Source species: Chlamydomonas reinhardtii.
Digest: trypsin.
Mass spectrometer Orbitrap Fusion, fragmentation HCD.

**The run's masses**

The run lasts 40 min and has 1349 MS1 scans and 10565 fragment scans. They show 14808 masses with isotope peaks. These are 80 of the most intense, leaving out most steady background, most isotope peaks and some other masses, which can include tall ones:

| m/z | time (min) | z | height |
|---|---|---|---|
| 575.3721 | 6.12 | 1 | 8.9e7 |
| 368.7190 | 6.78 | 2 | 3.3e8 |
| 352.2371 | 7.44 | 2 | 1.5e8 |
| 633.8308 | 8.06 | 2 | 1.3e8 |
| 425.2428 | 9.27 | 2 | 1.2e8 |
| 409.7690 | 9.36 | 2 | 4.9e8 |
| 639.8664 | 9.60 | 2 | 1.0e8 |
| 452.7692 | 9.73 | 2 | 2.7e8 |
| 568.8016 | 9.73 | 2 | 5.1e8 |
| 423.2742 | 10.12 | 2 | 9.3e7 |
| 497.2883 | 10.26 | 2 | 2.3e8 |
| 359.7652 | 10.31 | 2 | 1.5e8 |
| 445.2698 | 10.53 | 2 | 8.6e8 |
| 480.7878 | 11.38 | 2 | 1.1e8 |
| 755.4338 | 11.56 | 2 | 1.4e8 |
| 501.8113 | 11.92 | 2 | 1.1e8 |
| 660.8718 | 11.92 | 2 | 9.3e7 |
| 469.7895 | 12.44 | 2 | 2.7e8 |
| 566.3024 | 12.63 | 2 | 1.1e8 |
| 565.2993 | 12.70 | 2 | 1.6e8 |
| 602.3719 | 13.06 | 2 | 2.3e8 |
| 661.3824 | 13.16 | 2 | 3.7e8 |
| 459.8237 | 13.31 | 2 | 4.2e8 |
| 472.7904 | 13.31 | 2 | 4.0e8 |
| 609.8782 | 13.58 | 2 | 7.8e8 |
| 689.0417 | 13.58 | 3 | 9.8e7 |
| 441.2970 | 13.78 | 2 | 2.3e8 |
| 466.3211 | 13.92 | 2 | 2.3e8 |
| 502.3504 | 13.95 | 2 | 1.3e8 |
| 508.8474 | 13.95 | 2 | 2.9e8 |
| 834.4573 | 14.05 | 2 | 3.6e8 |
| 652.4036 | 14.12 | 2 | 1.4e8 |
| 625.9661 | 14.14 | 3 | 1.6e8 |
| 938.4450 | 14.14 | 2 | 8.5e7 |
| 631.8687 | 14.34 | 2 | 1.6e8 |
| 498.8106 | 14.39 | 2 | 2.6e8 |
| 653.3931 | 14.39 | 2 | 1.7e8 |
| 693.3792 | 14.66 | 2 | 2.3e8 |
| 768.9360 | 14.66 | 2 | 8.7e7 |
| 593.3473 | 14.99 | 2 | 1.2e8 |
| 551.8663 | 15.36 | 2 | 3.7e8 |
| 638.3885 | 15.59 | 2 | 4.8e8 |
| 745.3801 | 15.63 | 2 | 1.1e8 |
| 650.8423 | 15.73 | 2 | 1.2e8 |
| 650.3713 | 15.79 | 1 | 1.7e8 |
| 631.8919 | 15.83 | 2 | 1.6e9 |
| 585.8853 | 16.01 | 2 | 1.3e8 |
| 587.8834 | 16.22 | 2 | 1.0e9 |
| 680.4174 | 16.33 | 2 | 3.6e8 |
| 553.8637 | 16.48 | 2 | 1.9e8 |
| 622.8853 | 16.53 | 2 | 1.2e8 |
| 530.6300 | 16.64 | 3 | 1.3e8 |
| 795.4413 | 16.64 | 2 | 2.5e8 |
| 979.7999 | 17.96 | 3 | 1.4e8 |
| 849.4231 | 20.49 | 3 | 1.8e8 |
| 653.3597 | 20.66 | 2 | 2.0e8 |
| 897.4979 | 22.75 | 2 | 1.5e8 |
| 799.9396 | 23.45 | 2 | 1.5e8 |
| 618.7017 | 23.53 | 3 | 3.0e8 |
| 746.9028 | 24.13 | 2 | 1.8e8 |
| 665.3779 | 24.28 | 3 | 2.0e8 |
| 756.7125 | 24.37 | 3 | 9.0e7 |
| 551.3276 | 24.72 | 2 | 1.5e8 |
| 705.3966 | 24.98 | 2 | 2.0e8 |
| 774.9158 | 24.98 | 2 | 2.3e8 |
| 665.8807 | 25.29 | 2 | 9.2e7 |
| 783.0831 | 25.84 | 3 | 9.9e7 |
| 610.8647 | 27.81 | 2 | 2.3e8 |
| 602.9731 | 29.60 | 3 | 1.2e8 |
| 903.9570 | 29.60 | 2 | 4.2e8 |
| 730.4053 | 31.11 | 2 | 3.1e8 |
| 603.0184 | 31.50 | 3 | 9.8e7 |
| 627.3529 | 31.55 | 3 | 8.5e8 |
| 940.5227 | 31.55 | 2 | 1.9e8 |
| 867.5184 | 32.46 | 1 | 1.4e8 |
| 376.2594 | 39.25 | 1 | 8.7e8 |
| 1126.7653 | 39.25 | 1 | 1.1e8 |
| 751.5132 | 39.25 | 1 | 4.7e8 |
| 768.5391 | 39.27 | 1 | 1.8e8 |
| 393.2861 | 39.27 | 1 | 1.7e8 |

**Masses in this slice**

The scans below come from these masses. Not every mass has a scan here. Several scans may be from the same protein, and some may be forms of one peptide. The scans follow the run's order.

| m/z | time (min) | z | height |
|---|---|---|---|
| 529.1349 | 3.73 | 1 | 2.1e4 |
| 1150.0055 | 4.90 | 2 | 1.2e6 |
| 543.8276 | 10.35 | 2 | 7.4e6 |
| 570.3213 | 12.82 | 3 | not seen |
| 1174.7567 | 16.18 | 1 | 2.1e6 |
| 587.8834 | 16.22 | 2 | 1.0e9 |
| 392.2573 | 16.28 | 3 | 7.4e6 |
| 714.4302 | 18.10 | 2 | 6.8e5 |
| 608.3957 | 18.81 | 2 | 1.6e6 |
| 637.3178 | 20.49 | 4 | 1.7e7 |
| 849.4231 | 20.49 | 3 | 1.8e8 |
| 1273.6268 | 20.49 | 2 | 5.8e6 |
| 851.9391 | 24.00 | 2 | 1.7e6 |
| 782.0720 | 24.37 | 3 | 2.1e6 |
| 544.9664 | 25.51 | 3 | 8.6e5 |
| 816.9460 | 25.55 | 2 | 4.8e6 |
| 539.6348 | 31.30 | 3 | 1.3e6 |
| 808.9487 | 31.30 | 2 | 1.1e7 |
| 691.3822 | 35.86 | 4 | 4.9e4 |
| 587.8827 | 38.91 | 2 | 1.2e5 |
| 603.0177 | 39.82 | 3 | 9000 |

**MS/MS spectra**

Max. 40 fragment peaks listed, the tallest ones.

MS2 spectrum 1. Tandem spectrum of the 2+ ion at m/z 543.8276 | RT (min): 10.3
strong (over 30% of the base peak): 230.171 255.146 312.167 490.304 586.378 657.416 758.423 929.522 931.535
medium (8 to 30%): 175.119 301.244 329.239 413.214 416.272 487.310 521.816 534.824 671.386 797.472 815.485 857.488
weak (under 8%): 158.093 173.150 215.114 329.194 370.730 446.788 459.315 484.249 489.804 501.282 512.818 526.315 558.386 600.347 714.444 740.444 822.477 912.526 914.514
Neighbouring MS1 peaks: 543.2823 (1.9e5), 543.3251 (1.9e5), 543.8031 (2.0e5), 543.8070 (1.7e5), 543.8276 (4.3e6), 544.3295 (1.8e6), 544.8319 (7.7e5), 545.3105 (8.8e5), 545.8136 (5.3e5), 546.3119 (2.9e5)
Rank 1: [+229.1629]-VSAVATGPR 99%
From: Uncharacterized protein (CHLRE_09g392867v5, A0A2K3DCH9)
Marked peaks: 158.093 = y1-17, 175.119 = y1, 230.171 = tag ion, 255.146 = y2-17, 301.244 = a1, 312.167 = y3-17, 329.194 = y3, 329.239 = b1, 413.214 = y4-17, 416.272 = b2, 459.315 = a3, 484.249 = y5-17, 487.310 = b3, 501.282 = y5, 534.824 = precursor-18^2, 558.386 = a4, 586.378 = b4, 600.347 = y6, 657.416 = b5, 671.386 = y7, 758.423 = y8, 797.472 = b7-18, 815.485 = b7

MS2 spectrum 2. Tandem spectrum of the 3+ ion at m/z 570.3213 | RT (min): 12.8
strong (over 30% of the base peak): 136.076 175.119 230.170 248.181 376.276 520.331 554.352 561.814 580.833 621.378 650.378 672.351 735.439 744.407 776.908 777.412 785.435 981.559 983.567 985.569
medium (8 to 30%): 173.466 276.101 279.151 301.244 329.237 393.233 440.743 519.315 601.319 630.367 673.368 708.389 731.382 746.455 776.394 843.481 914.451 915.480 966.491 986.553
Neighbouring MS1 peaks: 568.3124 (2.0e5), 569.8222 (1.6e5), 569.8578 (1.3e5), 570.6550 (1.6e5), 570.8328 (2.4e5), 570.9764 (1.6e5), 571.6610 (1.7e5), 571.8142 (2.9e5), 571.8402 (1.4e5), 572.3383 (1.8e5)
Rank 1: [+229.1629]-GAQN[+0.9840]ALTTTTGSK[+229.1629] 90%; [+229.1629]-GAQ[+0.9840]NALTTTTGSK[+229.1629] 10%
From: Uncharacterized protein (CHLRE_09g392867v5, A0A2K3DCH9)
Marked peaks, assuming the first: 230.170 = tag ion, 376.276 = y1, 520.331 = y3, 601.319 = b4, 621.378 = y4, 672.351 = b5, 785.435 = b6

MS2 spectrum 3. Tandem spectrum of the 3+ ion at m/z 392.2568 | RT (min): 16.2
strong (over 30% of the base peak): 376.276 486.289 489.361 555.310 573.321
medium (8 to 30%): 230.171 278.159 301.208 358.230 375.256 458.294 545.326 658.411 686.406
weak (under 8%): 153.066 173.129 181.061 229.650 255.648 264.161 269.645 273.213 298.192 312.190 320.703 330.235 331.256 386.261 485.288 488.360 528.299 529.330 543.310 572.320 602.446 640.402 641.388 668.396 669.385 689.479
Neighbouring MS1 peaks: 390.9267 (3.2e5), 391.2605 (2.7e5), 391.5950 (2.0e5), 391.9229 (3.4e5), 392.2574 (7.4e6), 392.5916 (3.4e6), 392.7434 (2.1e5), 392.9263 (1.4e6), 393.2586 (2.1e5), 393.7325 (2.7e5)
Rank 1: [+229.1629]-AGQSLLK[+229.1629] 99%
From: Uncharacterized protein (CHLRE_09g392867v5, A0A2K3DCH9)
Marked peaks: 230.171 = tag ion, 273.213 = a1, 301.208 = b1, 330.235 = a2, 358.230 = b2, 376.276 = y1, 458.294 = a3, 486.289 = b3, 489.361 = y2, 545.326 = a4, 555.310 = b4-18, 573.321 = b4, 602.446 = y3, 658.411 = a5, 668.396 = b5-18, 669.385 = b5-17, 686.406 = b5, 689.479 = y4

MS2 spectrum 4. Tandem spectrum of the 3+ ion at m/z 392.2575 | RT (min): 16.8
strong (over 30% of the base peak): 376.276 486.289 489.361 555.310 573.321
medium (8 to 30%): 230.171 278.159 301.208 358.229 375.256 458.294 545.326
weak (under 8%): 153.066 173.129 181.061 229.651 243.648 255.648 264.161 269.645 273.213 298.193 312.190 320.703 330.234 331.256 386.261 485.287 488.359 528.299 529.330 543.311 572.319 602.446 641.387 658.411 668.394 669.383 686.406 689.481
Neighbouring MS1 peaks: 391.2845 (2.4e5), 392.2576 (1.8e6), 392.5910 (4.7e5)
Same precursor as scan 3. The peaks in common include that scan's b2, b3, b4, b5, y1, y2, y3 and y4.
Rank 1: [+229.1629]-AGQSLLK[+229.1629] 99%
From: Uncharacterized protein (CHLRE_09g392867v5, A0A2K3DCH9)
Marked peaks: 230.171 = tag ion, 273.213 = a1, 301.208 = b1, 330.234 = a2, 358.229 = b2, 376.276 = y1, 458.294 = a3, 486.289 = b3, 489.361 = y2, 545.326 = a4, 555.310 = b4-18, 573.321 = b4, 602.446 = y3, 658.411 = a5, 668.394 = b5-18, 669.383 = b5-17, 686.406 = b5, 689.481 = y4

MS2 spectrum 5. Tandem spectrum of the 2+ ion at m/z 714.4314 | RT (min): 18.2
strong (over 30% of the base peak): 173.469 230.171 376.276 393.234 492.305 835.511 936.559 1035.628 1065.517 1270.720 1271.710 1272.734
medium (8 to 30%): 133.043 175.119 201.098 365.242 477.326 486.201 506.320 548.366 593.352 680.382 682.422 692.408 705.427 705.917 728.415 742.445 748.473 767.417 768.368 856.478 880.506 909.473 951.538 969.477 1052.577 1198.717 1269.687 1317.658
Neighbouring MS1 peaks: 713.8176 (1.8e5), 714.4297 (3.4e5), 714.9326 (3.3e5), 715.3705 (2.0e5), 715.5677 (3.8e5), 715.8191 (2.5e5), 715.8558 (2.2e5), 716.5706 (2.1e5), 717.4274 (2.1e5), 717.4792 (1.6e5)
Rank 1: [+229.1629]-YVTSSIATK[+229.1629] 99%
From: Uncharacterized protein (CHLRE_09g392867v5, A0A2K3DCH9)
Marked peaks: 230.171 = tag ion, 365.242 = a1, 376.276 = y1, 393.234 = b1, 477.326 = y2, 492.305 = b2, 548.366 = y3, 593.352 = b3, 680.382 = b4, 705.427 = precursor-18^2, 705.917 = precursor-17^2, 748.473 = y5, 767.417 = b5, 835.511 = y6, 880.506 = b6, 936.559 = y7, 951.538 = b7, 1035.628 = y8, 1052.577 = b8

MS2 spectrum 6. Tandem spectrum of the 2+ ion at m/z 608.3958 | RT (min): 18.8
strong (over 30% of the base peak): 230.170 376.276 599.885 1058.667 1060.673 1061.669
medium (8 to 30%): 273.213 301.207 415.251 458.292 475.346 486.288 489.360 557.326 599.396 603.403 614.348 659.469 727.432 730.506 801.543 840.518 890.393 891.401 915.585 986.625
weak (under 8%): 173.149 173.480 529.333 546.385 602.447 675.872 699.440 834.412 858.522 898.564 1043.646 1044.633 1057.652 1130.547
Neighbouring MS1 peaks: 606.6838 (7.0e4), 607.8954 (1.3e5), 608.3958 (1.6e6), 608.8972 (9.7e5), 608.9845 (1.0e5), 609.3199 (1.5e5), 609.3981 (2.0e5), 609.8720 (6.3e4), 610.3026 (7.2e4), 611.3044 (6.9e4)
Rank 1: [+229.1629]-ANAAGLIK[+229.1629] 99%
From: Uncharacterized protein (CHLRE_09g392867v5, A0A2K3DCH9)
Marked peaks: 230.170 = tag ion, 273.213 = a1, 301.207 = b1, 376.276 = y1, 415.251 = b2, 458.292 = y7^2, 486.288 = b3, 489.360 = y2, 529.333 = a4, 557.326 = b4, 599.396 = precursor-18^2, 599.885 = precursor-17^2, 602.447 = y3, 614.348 = b5, 659.469 = y4, 699.440 = a6, 727.432 = b6, 730.506 = y5, 801.543 = y6, 840.518 = b7, 898.564 = y7-17, 915.585 = y7

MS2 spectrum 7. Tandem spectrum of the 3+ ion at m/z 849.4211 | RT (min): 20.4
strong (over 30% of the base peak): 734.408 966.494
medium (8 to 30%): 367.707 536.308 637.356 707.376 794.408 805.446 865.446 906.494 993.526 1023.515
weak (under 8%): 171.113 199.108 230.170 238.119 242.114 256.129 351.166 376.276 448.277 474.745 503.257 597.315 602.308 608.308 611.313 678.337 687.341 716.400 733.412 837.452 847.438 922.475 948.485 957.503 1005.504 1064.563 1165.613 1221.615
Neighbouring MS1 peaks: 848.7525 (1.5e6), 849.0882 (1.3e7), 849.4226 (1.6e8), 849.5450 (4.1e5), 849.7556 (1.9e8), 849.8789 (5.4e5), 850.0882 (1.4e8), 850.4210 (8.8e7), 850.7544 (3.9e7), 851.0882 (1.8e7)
Rank 1: [+229.1629]-FAC[+57.0215]VSATGPTC[+57.0215]TASTAPTC[+57.0215]K[+229.1629] 99%
From: Uncharacterized protein (CHLRE_09g392867v5, A0A2K3DCH9)
Marked peaks: 171.113 = int PT-28, 199.108 = int PT, 230.170 = tag ion, 238.119 = int TGP-18, 256.129 = int TGP, 367.707 = y4^2, 376.276 = y1, 448.277 = b2, 536.308 = y2, 608.308 = b3, 637.356 = y3, 707.376 = b4, 716.400 = y4-18, 734.408 = y4, 794.408 = b5, 805.446 = y5, 837.452 = a6, 847.438 = b6-18, 865.446 = b6, 906.494 = y6, 948.485 = b7-18, 966.494 = b7, 993.526 = y7, 1005.504 = b8-18, 1023.515 = b8, 1064.563 = y8, 1165.613 = y9, 1221.615 = b10

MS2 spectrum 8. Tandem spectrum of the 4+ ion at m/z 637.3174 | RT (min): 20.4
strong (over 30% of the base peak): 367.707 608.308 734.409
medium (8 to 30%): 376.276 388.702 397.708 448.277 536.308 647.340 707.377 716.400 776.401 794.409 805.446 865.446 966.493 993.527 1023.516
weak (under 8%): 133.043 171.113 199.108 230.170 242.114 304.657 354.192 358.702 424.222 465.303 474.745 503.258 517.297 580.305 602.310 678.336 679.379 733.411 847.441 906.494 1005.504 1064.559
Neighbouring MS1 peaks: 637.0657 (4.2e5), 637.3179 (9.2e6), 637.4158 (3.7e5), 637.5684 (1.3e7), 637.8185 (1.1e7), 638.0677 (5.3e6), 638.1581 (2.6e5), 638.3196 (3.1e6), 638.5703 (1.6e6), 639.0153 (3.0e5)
Same neutral mass as scan 7, at another charge and at about the same time. Shared peaks include scan 7's y1, y2, y4, y4^2, y5, y6, y7 and y8.
Rank 1: [+229.1629]-FAC[+57.0215]VSATGPTC[+57.0215]TASTAPTC[+57.0215]K[+229.1629] 99%
From: Uncharacterized protein (CHLRE_09g392867v5, A0A2K3DCH9)
Marked peaks: 133.043 = Imm-C(cam), 171.113 = int PT-28, 199.108 = int PT, 230.170 = tag ion, 358.702 = y4-18^2, 367.707 = y4^2, 376.276 = y1, 448.277 = b2, 536.308 = y2, 608.308 = b3, 679.379 = a4, 707.377 = b4, 716.400 = y4-18, 734.409 = y4, 776.401 = b5-18, 794.409 = b5, 805.446 = y5, 847.441 = b6-18, 865.446 = b6, 906.494 = y6, 966.493 = b7, 993.527 = y7, 1005.504 = b8-18, 1023.516 = b8, 1064.559 = y8

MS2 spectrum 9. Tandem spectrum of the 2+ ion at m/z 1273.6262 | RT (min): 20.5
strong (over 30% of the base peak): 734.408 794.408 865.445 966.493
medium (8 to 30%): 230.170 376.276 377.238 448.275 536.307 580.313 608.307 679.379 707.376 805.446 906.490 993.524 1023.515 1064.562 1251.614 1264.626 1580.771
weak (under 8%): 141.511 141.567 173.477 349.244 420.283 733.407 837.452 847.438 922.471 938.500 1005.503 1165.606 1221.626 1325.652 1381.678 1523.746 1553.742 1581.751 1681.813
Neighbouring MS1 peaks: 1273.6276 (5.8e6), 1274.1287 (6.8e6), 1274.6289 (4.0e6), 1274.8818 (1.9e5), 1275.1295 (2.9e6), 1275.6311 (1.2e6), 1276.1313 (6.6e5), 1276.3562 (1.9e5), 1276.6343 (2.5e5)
Same neutral mass as scan 8, in a different charge state and at about the same time. The peaks in common include scan 8's b8, y1, y2, y4, y5, y6, y7 and y8.
Rank 1: [+229.1629]-FAC[+57.0215]VSATGPTC[+57.0215]TASTAPTC[+57.0215]K[+229.1629] 99%
From: Uncharacterized protein (CHLRE_09g392867v5, A0A2K3DCH9)
Marked peaks: 230.170 = tag ion, 349.244 = a1, 376.276 = y1, 377.238 = b1, 420.283 = a2, 448.275 = b2, 536.307 = y2, 580.313 = a3, 608.307 = b3, 679.379 = a4, 707.376 = b4, 734.408 = y4, 794.408 = b5, 805.446 = y5, 837.452 = a6, 847.438 = b6-18, 865.445 = b6, 906.490 = y6, 938.500 = a7, 966.493 = b7, 993.524 = y7, 1005.503 = b8-18, 1023.515 = b8, 1064.562 = y8, 1165.606 = y9, 1221.626 = b10, 1264.626 = precursor-18^2, 1325.652 = y10, 1523.746 = y12, 1553.742 = b13, 1580.771 = y13, 1681.813 = y14

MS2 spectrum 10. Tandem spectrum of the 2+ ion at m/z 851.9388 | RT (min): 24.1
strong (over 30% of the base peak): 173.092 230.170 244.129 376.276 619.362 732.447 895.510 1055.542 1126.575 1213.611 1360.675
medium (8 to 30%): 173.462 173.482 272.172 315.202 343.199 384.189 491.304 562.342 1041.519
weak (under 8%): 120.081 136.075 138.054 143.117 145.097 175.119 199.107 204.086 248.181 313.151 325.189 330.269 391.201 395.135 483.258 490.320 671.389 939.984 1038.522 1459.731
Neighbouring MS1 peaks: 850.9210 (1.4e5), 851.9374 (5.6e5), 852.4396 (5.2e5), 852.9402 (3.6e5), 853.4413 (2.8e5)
Rank 1: TAAVFSAC[+57.0215]YLGADK[+229.1629] 99%
From: Uncharacterized protein (CHLRE_09g392867v5, A0A2K3DCH9)
Marked peaks: 120.081 = Imm-F, 136.075 = Imm-Y, 145.097 = a2, 173.092 = b2, 230.170 = tag ion, 244.129 = b3, 315.202 = a4, 325.189 = b4-18, 343.199 = b4, 376.276 = y1, 491.304 = y2, 562.342 = y3, 619.362 = y4, 732.447 = y5, 895.510 = y6, 1038.522 = y7-17, 1055.542 = y7, 1126.575 = y8, 1213.611 = y9, 1360.675 = y10, 1459.731 = y11

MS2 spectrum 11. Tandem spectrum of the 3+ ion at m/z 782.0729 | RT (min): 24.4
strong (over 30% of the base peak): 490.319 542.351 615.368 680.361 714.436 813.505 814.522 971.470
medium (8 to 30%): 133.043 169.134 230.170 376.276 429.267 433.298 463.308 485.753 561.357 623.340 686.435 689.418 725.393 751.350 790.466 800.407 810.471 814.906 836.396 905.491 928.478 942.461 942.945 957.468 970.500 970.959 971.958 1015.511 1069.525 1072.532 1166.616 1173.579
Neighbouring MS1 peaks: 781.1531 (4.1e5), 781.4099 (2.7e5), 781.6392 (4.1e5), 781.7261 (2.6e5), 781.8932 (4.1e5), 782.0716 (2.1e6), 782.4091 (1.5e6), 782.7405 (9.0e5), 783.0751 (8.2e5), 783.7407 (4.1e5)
Rank 1: [+229.1629]-GGTGLVVPTC[+57.0215]TGSFTGC[+57.0215]SK[+229.1629] 99%
From: Uncharacterized protein (CHLRE_09g392867v5, A0A2K3DCH9)
Marked peaks: 133.043 = Imm-C(cam), 230.170 = tag ion, 376.276 = y1, 463.308 = y2, 615.368 = b5, 623.340 = y3, 680.361 = y4, 714.436 = b6, 813.505 = b7, 928.478 = y6, 1015.511 = y7, 1072.532 = y8, 1173.579 = y9

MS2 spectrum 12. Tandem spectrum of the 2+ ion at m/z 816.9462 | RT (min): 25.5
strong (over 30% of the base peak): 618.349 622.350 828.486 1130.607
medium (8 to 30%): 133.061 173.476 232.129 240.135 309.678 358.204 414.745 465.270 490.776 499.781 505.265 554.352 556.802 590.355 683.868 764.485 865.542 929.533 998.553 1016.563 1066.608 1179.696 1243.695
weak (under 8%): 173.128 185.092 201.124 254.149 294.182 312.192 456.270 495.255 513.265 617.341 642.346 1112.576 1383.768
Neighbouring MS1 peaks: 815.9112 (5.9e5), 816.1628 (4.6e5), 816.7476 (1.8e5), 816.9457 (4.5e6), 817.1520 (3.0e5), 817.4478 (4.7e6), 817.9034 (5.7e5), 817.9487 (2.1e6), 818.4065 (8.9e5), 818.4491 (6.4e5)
Rank 1: [+229.1629]-M[+15.9949]QLPLTSNLGTVN 99%
From: Uncharacterized protein (CHLRE_09g392867v5, A0A2K3DCH9)
Marked peaks: 133.061 = y1, 173.128 = int TV-28, 201.124 = int TV, 232.129 = y2, 294.182 = int PLT-18, 312.192 = int PLT, 505.265 = b2, 513.265 = int PLTSN, 554.352 = b3-64, 590.355 = a3, 618.349 = b3, 764.485 = b5-64, 828.486 = b5, 929.533 = b6, 998.553 = b7-18, 1016.563 = b7, 1066.608 = b8-64, 1130.607 = b8, 1179.696 = b9-64, 1243.695 = b9

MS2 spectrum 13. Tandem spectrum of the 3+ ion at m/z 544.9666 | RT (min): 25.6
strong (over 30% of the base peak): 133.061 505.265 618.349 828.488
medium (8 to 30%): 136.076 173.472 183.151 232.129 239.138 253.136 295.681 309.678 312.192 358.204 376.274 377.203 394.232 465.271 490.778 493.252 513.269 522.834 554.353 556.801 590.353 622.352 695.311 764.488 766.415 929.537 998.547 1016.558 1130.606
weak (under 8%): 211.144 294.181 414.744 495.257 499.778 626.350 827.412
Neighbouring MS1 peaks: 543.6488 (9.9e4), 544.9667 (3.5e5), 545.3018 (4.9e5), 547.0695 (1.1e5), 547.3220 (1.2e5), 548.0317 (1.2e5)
Same neutral mass as scan 12, in a different charge state and at about the same time. Shared peaks include that scan's b2, b3, b5, b6, b7, b8, y1 and y2.
Rank 1: [+229.1629]-M[+15.9949]QLPLTSNLGTVN 99%
From: Uncharacterized protein (CHLRE_09g392867v5, A0A2K3DCH9)
Marked peaks: 133.061 = y1, 183.151 = int LP-28, 211.144 = int LP, 232.129 = y2, 294.181 = int PLT-18, 312.192 = int PLT, 377.203 = b1, 505.265 = b2, 513.269 = int PLTSN, 554.353 = b3-64, 590.353 = a3, 618.349 = b3, 626.350 = int PLTSNL, 764.488 = b5-64, 828.488 = b5, 929.537 = b6, 998.547 = b7-18, 1016.558 = b7, 1130.606 = b8

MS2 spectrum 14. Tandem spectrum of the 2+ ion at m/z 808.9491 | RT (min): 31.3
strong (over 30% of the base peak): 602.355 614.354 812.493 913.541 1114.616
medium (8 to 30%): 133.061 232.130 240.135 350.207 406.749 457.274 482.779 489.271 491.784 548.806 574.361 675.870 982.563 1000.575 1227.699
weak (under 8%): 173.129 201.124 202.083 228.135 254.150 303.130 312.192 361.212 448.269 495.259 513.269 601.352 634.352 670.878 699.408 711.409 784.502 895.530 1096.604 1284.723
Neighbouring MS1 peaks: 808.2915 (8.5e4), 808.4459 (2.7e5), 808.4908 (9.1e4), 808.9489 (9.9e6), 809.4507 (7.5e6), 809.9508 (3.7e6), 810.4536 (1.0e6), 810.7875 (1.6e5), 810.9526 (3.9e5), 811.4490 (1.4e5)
Against scan 12, this peptide measures about 15.99 Da lighter. The peaks in common include that scan's y1 and y2. Shifted by that mass: that scan's b2 to 489.271, b3 to 602.355, b5 to 812.493, b6 to 913.541, b7 to 1000.575.
Rank 1: [+229.1629]-MQLPLTSNLGTVN 99%
From: Uncharacterized protein (CHLRE_09g392867v5, A0A2K3DCH9)
Marked peaks: 133.061 = y1, 173.129 = int TV-28, 201.124 = int TV, 202.083 = int SN, 228.135 = int NL, 232.130 = y2, 303.130 = int TSN, 312.192 = int PLT, 361.212 = b1, 489.271 = b2, 513.269 = int PLTSN, 574.361 = a3, 602.355 = b3, 699.408 = b4, 784.502 = a5, 812.493 = b5, 895.530 = b6-18, 913.541 = b6, 982.563 = b7-18, 1000.575 = b7, 1096.604 = b8-18, 1114.616 = b8, 1227.699 = b9, 1284.723 = b10

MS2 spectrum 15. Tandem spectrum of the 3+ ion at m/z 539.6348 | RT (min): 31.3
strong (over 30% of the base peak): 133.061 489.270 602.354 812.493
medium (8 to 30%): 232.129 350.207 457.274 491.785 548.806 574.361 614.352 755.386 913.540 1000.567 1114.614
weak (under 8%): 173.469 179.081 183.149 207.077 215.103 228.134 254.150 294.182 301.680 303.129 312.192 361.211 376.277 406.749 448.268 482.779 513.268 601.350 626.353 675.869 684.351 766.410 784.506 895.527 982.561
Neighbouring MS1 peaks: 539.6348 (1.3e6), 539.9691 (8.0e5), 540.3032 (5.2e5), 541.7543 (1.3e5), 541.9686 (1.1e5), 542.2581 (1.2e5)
Same neutral mass as scan 14, at another charge and at about the same time. Recurring here: that scan's b2, b3, b5, b6, b7, b8, y1 and y2.
Rank 1: [+229.1629]-MQLPLTSNLGTVN 99%
From: Uncharacterized protein (CHLRE_09g392867v5, A0A2K3DCH9)
Marked peaks: 133.061 = y1, 215.103 = y2-17, 228.134 = int NL, 232.129 = y2, 294.182 = int PLT-18, 303.129 = int TSN, 312.192 = int PLT, 361.211 = b1, 489.270 = b2, 513.268 = int PLTSN, 574.361 = a3, 602.354 = b3, 626.353 = int PLTSNL, 812.493 = b5, 895.527 = b6-18, 913.540 = b6, 982.561 = b7-18, 1000.567 = b7, 1114.614 = b8

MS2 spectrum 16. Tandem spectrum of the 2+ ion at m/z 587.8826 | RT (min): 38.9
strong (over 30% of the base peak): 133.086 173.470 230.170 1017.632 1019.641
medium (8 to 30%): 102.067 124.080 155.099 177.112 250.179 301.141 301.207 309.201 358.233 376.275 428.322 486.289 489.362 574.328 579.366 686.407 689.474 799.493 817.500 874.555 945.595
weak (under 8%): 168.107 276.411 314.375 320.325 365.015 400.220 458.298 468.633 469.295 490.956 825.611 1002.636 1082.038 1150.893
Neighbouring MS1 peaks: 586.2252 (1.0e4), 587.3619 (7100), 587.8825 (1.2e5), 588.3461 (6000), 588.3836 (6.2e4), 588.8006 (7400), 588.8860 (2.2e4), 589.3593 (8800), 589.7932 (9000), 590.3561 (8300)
Same neutral mass as scan 4, in a different charge state, but 22 min later. The peaks in common include that scan's b1, b2, b3, b5, y1, y2 and y4.
Rank 1: [+229.1629]-AGQSLLK[+229.1629] 95%
From: Uncharacterized protein (CHLRE_09g392867v5, A0A2K3DCH9)
Marked peaks: 230.170 = tag ion, 301.207 = b1, 358.233 = b2, 376.275 = y1, 458.298 = a3, 486.289 = b3, 489.362 = y2, 579.366 = precursor-17^2, 686.407 = b5, 689.474 = y4, 799.493 = b6, 874.555 = y6

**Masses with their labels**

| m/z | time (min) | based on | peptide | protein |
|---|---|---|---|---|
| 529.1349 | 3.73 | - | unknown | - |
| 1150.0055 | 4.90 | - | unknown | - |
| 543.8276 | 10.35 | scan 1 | [+229.1629]-VSAVATGPR | Uncharacterized protein (A0A2K3DCH9) |
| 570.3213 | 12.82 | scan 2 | [+229.1629]-GAQN[+0.9840]ALTTTTGSK[+229.1629] (site uncertain) | Uncharacterized protein (A0A2K3DCH9) |
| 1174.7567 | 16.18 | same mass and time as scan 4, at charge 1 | [+229.1629]-AGQSLLK[+229.1629] | Uncharacterized protein (A0A2K3DCH9) |
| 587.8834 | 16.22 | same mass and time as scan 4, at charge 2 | [+229.1629]-AGQSLLK[+229.1629] | Uncharacterized protein (A0A2K3DCH9) |
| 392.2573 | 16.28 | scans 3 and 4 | [+229.1629]-AGQSLLK[+229.1629] | Uncharacterized protein (A0A2K3DCH9) |
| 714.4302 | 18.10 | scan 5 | [+229.1629]-YVTSSIATK[+229.1629] | Uncharacterized protein (A0A2K3DCH9) |
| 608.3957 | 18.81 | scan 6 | [+229.1629]-ANAAGLIK[+229.1629] | Uncharacterized protein (A0A2K3DCH9) |
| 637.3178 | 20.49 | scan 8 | [+229.1629]-FAC[+57.0215]VSATGPTC[+57.0215]TASTAPTC[+57.0215]K[+229.1629] | Uncharacterized protein (A0A2K3DCH9) |
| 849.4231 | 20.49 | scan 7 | [+229.1629]-FAC[+57.0215]VSATGPTC[+57.0215]TASTAPTC[+57.0215]K[+229.1629] | Uncharacterized protein (A0A2K3DCH9) |
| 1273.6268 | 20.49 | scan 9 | [+229.1629]-FAC[+57.0215]VSATGPTC[+57.0215]TASTAPTC[+57.0215]K[+229.1629] | Uncharacterized protein (A0A2K3DCH9) |
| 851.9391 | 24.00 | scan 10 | TAAVFSAC[+57.0215]YLGADK[+229.1629] | Uncharacterized protein (A0A2K3DCH9) |
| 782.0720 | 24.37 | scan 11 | [+229.1629]-GGTGLVVPTC[+57.0215]TGSFTGC[+57.0215]SK[+229.1629] | Uncharacterized protein (A0A2K3DCH9) |
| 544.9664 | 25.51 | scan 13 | [+229.1629]-M[+15.9949]QLPLTSNLGTVN | Uncharacterized protein (A0A2K3DCH9) |
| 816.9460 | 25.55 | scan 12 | [+229.1629]-M[+15.9949]QLPLTSNLGTVN | Uncharacterized protein (A0A2K3DCH9) |
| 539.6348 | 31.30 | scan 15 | [+229.1629]-MQLPLTSNLGTVN | Uncharacterized protein (A0A2K3DCH9) |
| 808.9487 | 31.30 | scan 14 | [+229.1629]-MQLPLTSNLGTVN | Uncharacterized protein (A0A2K3DCH9) |
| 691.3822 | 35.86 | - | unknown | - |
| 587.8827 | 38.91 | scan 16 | [+229.1629]-AGQSLLK[+229.1629] | Uncharacterized protein (A0A2K3DCH9) |
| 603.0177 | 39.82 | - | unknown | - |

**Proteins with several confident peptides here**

- Scans 1, 2, 3, 4, 5, 6, 7, 8, 9, 10, 11, 12, 13, 14, 15 and 16: 9 peptides of Uncharacterized protein (CHLRE_09g392867v5, A0A2K3DCH9). These scans cover residues 1477-1485, 1664-1676, 1870-1877, 1899-1907, 2090-2109, 2125-2143, 2290-2303, 2333-2339 and 2380-2392 of its 4389 residues.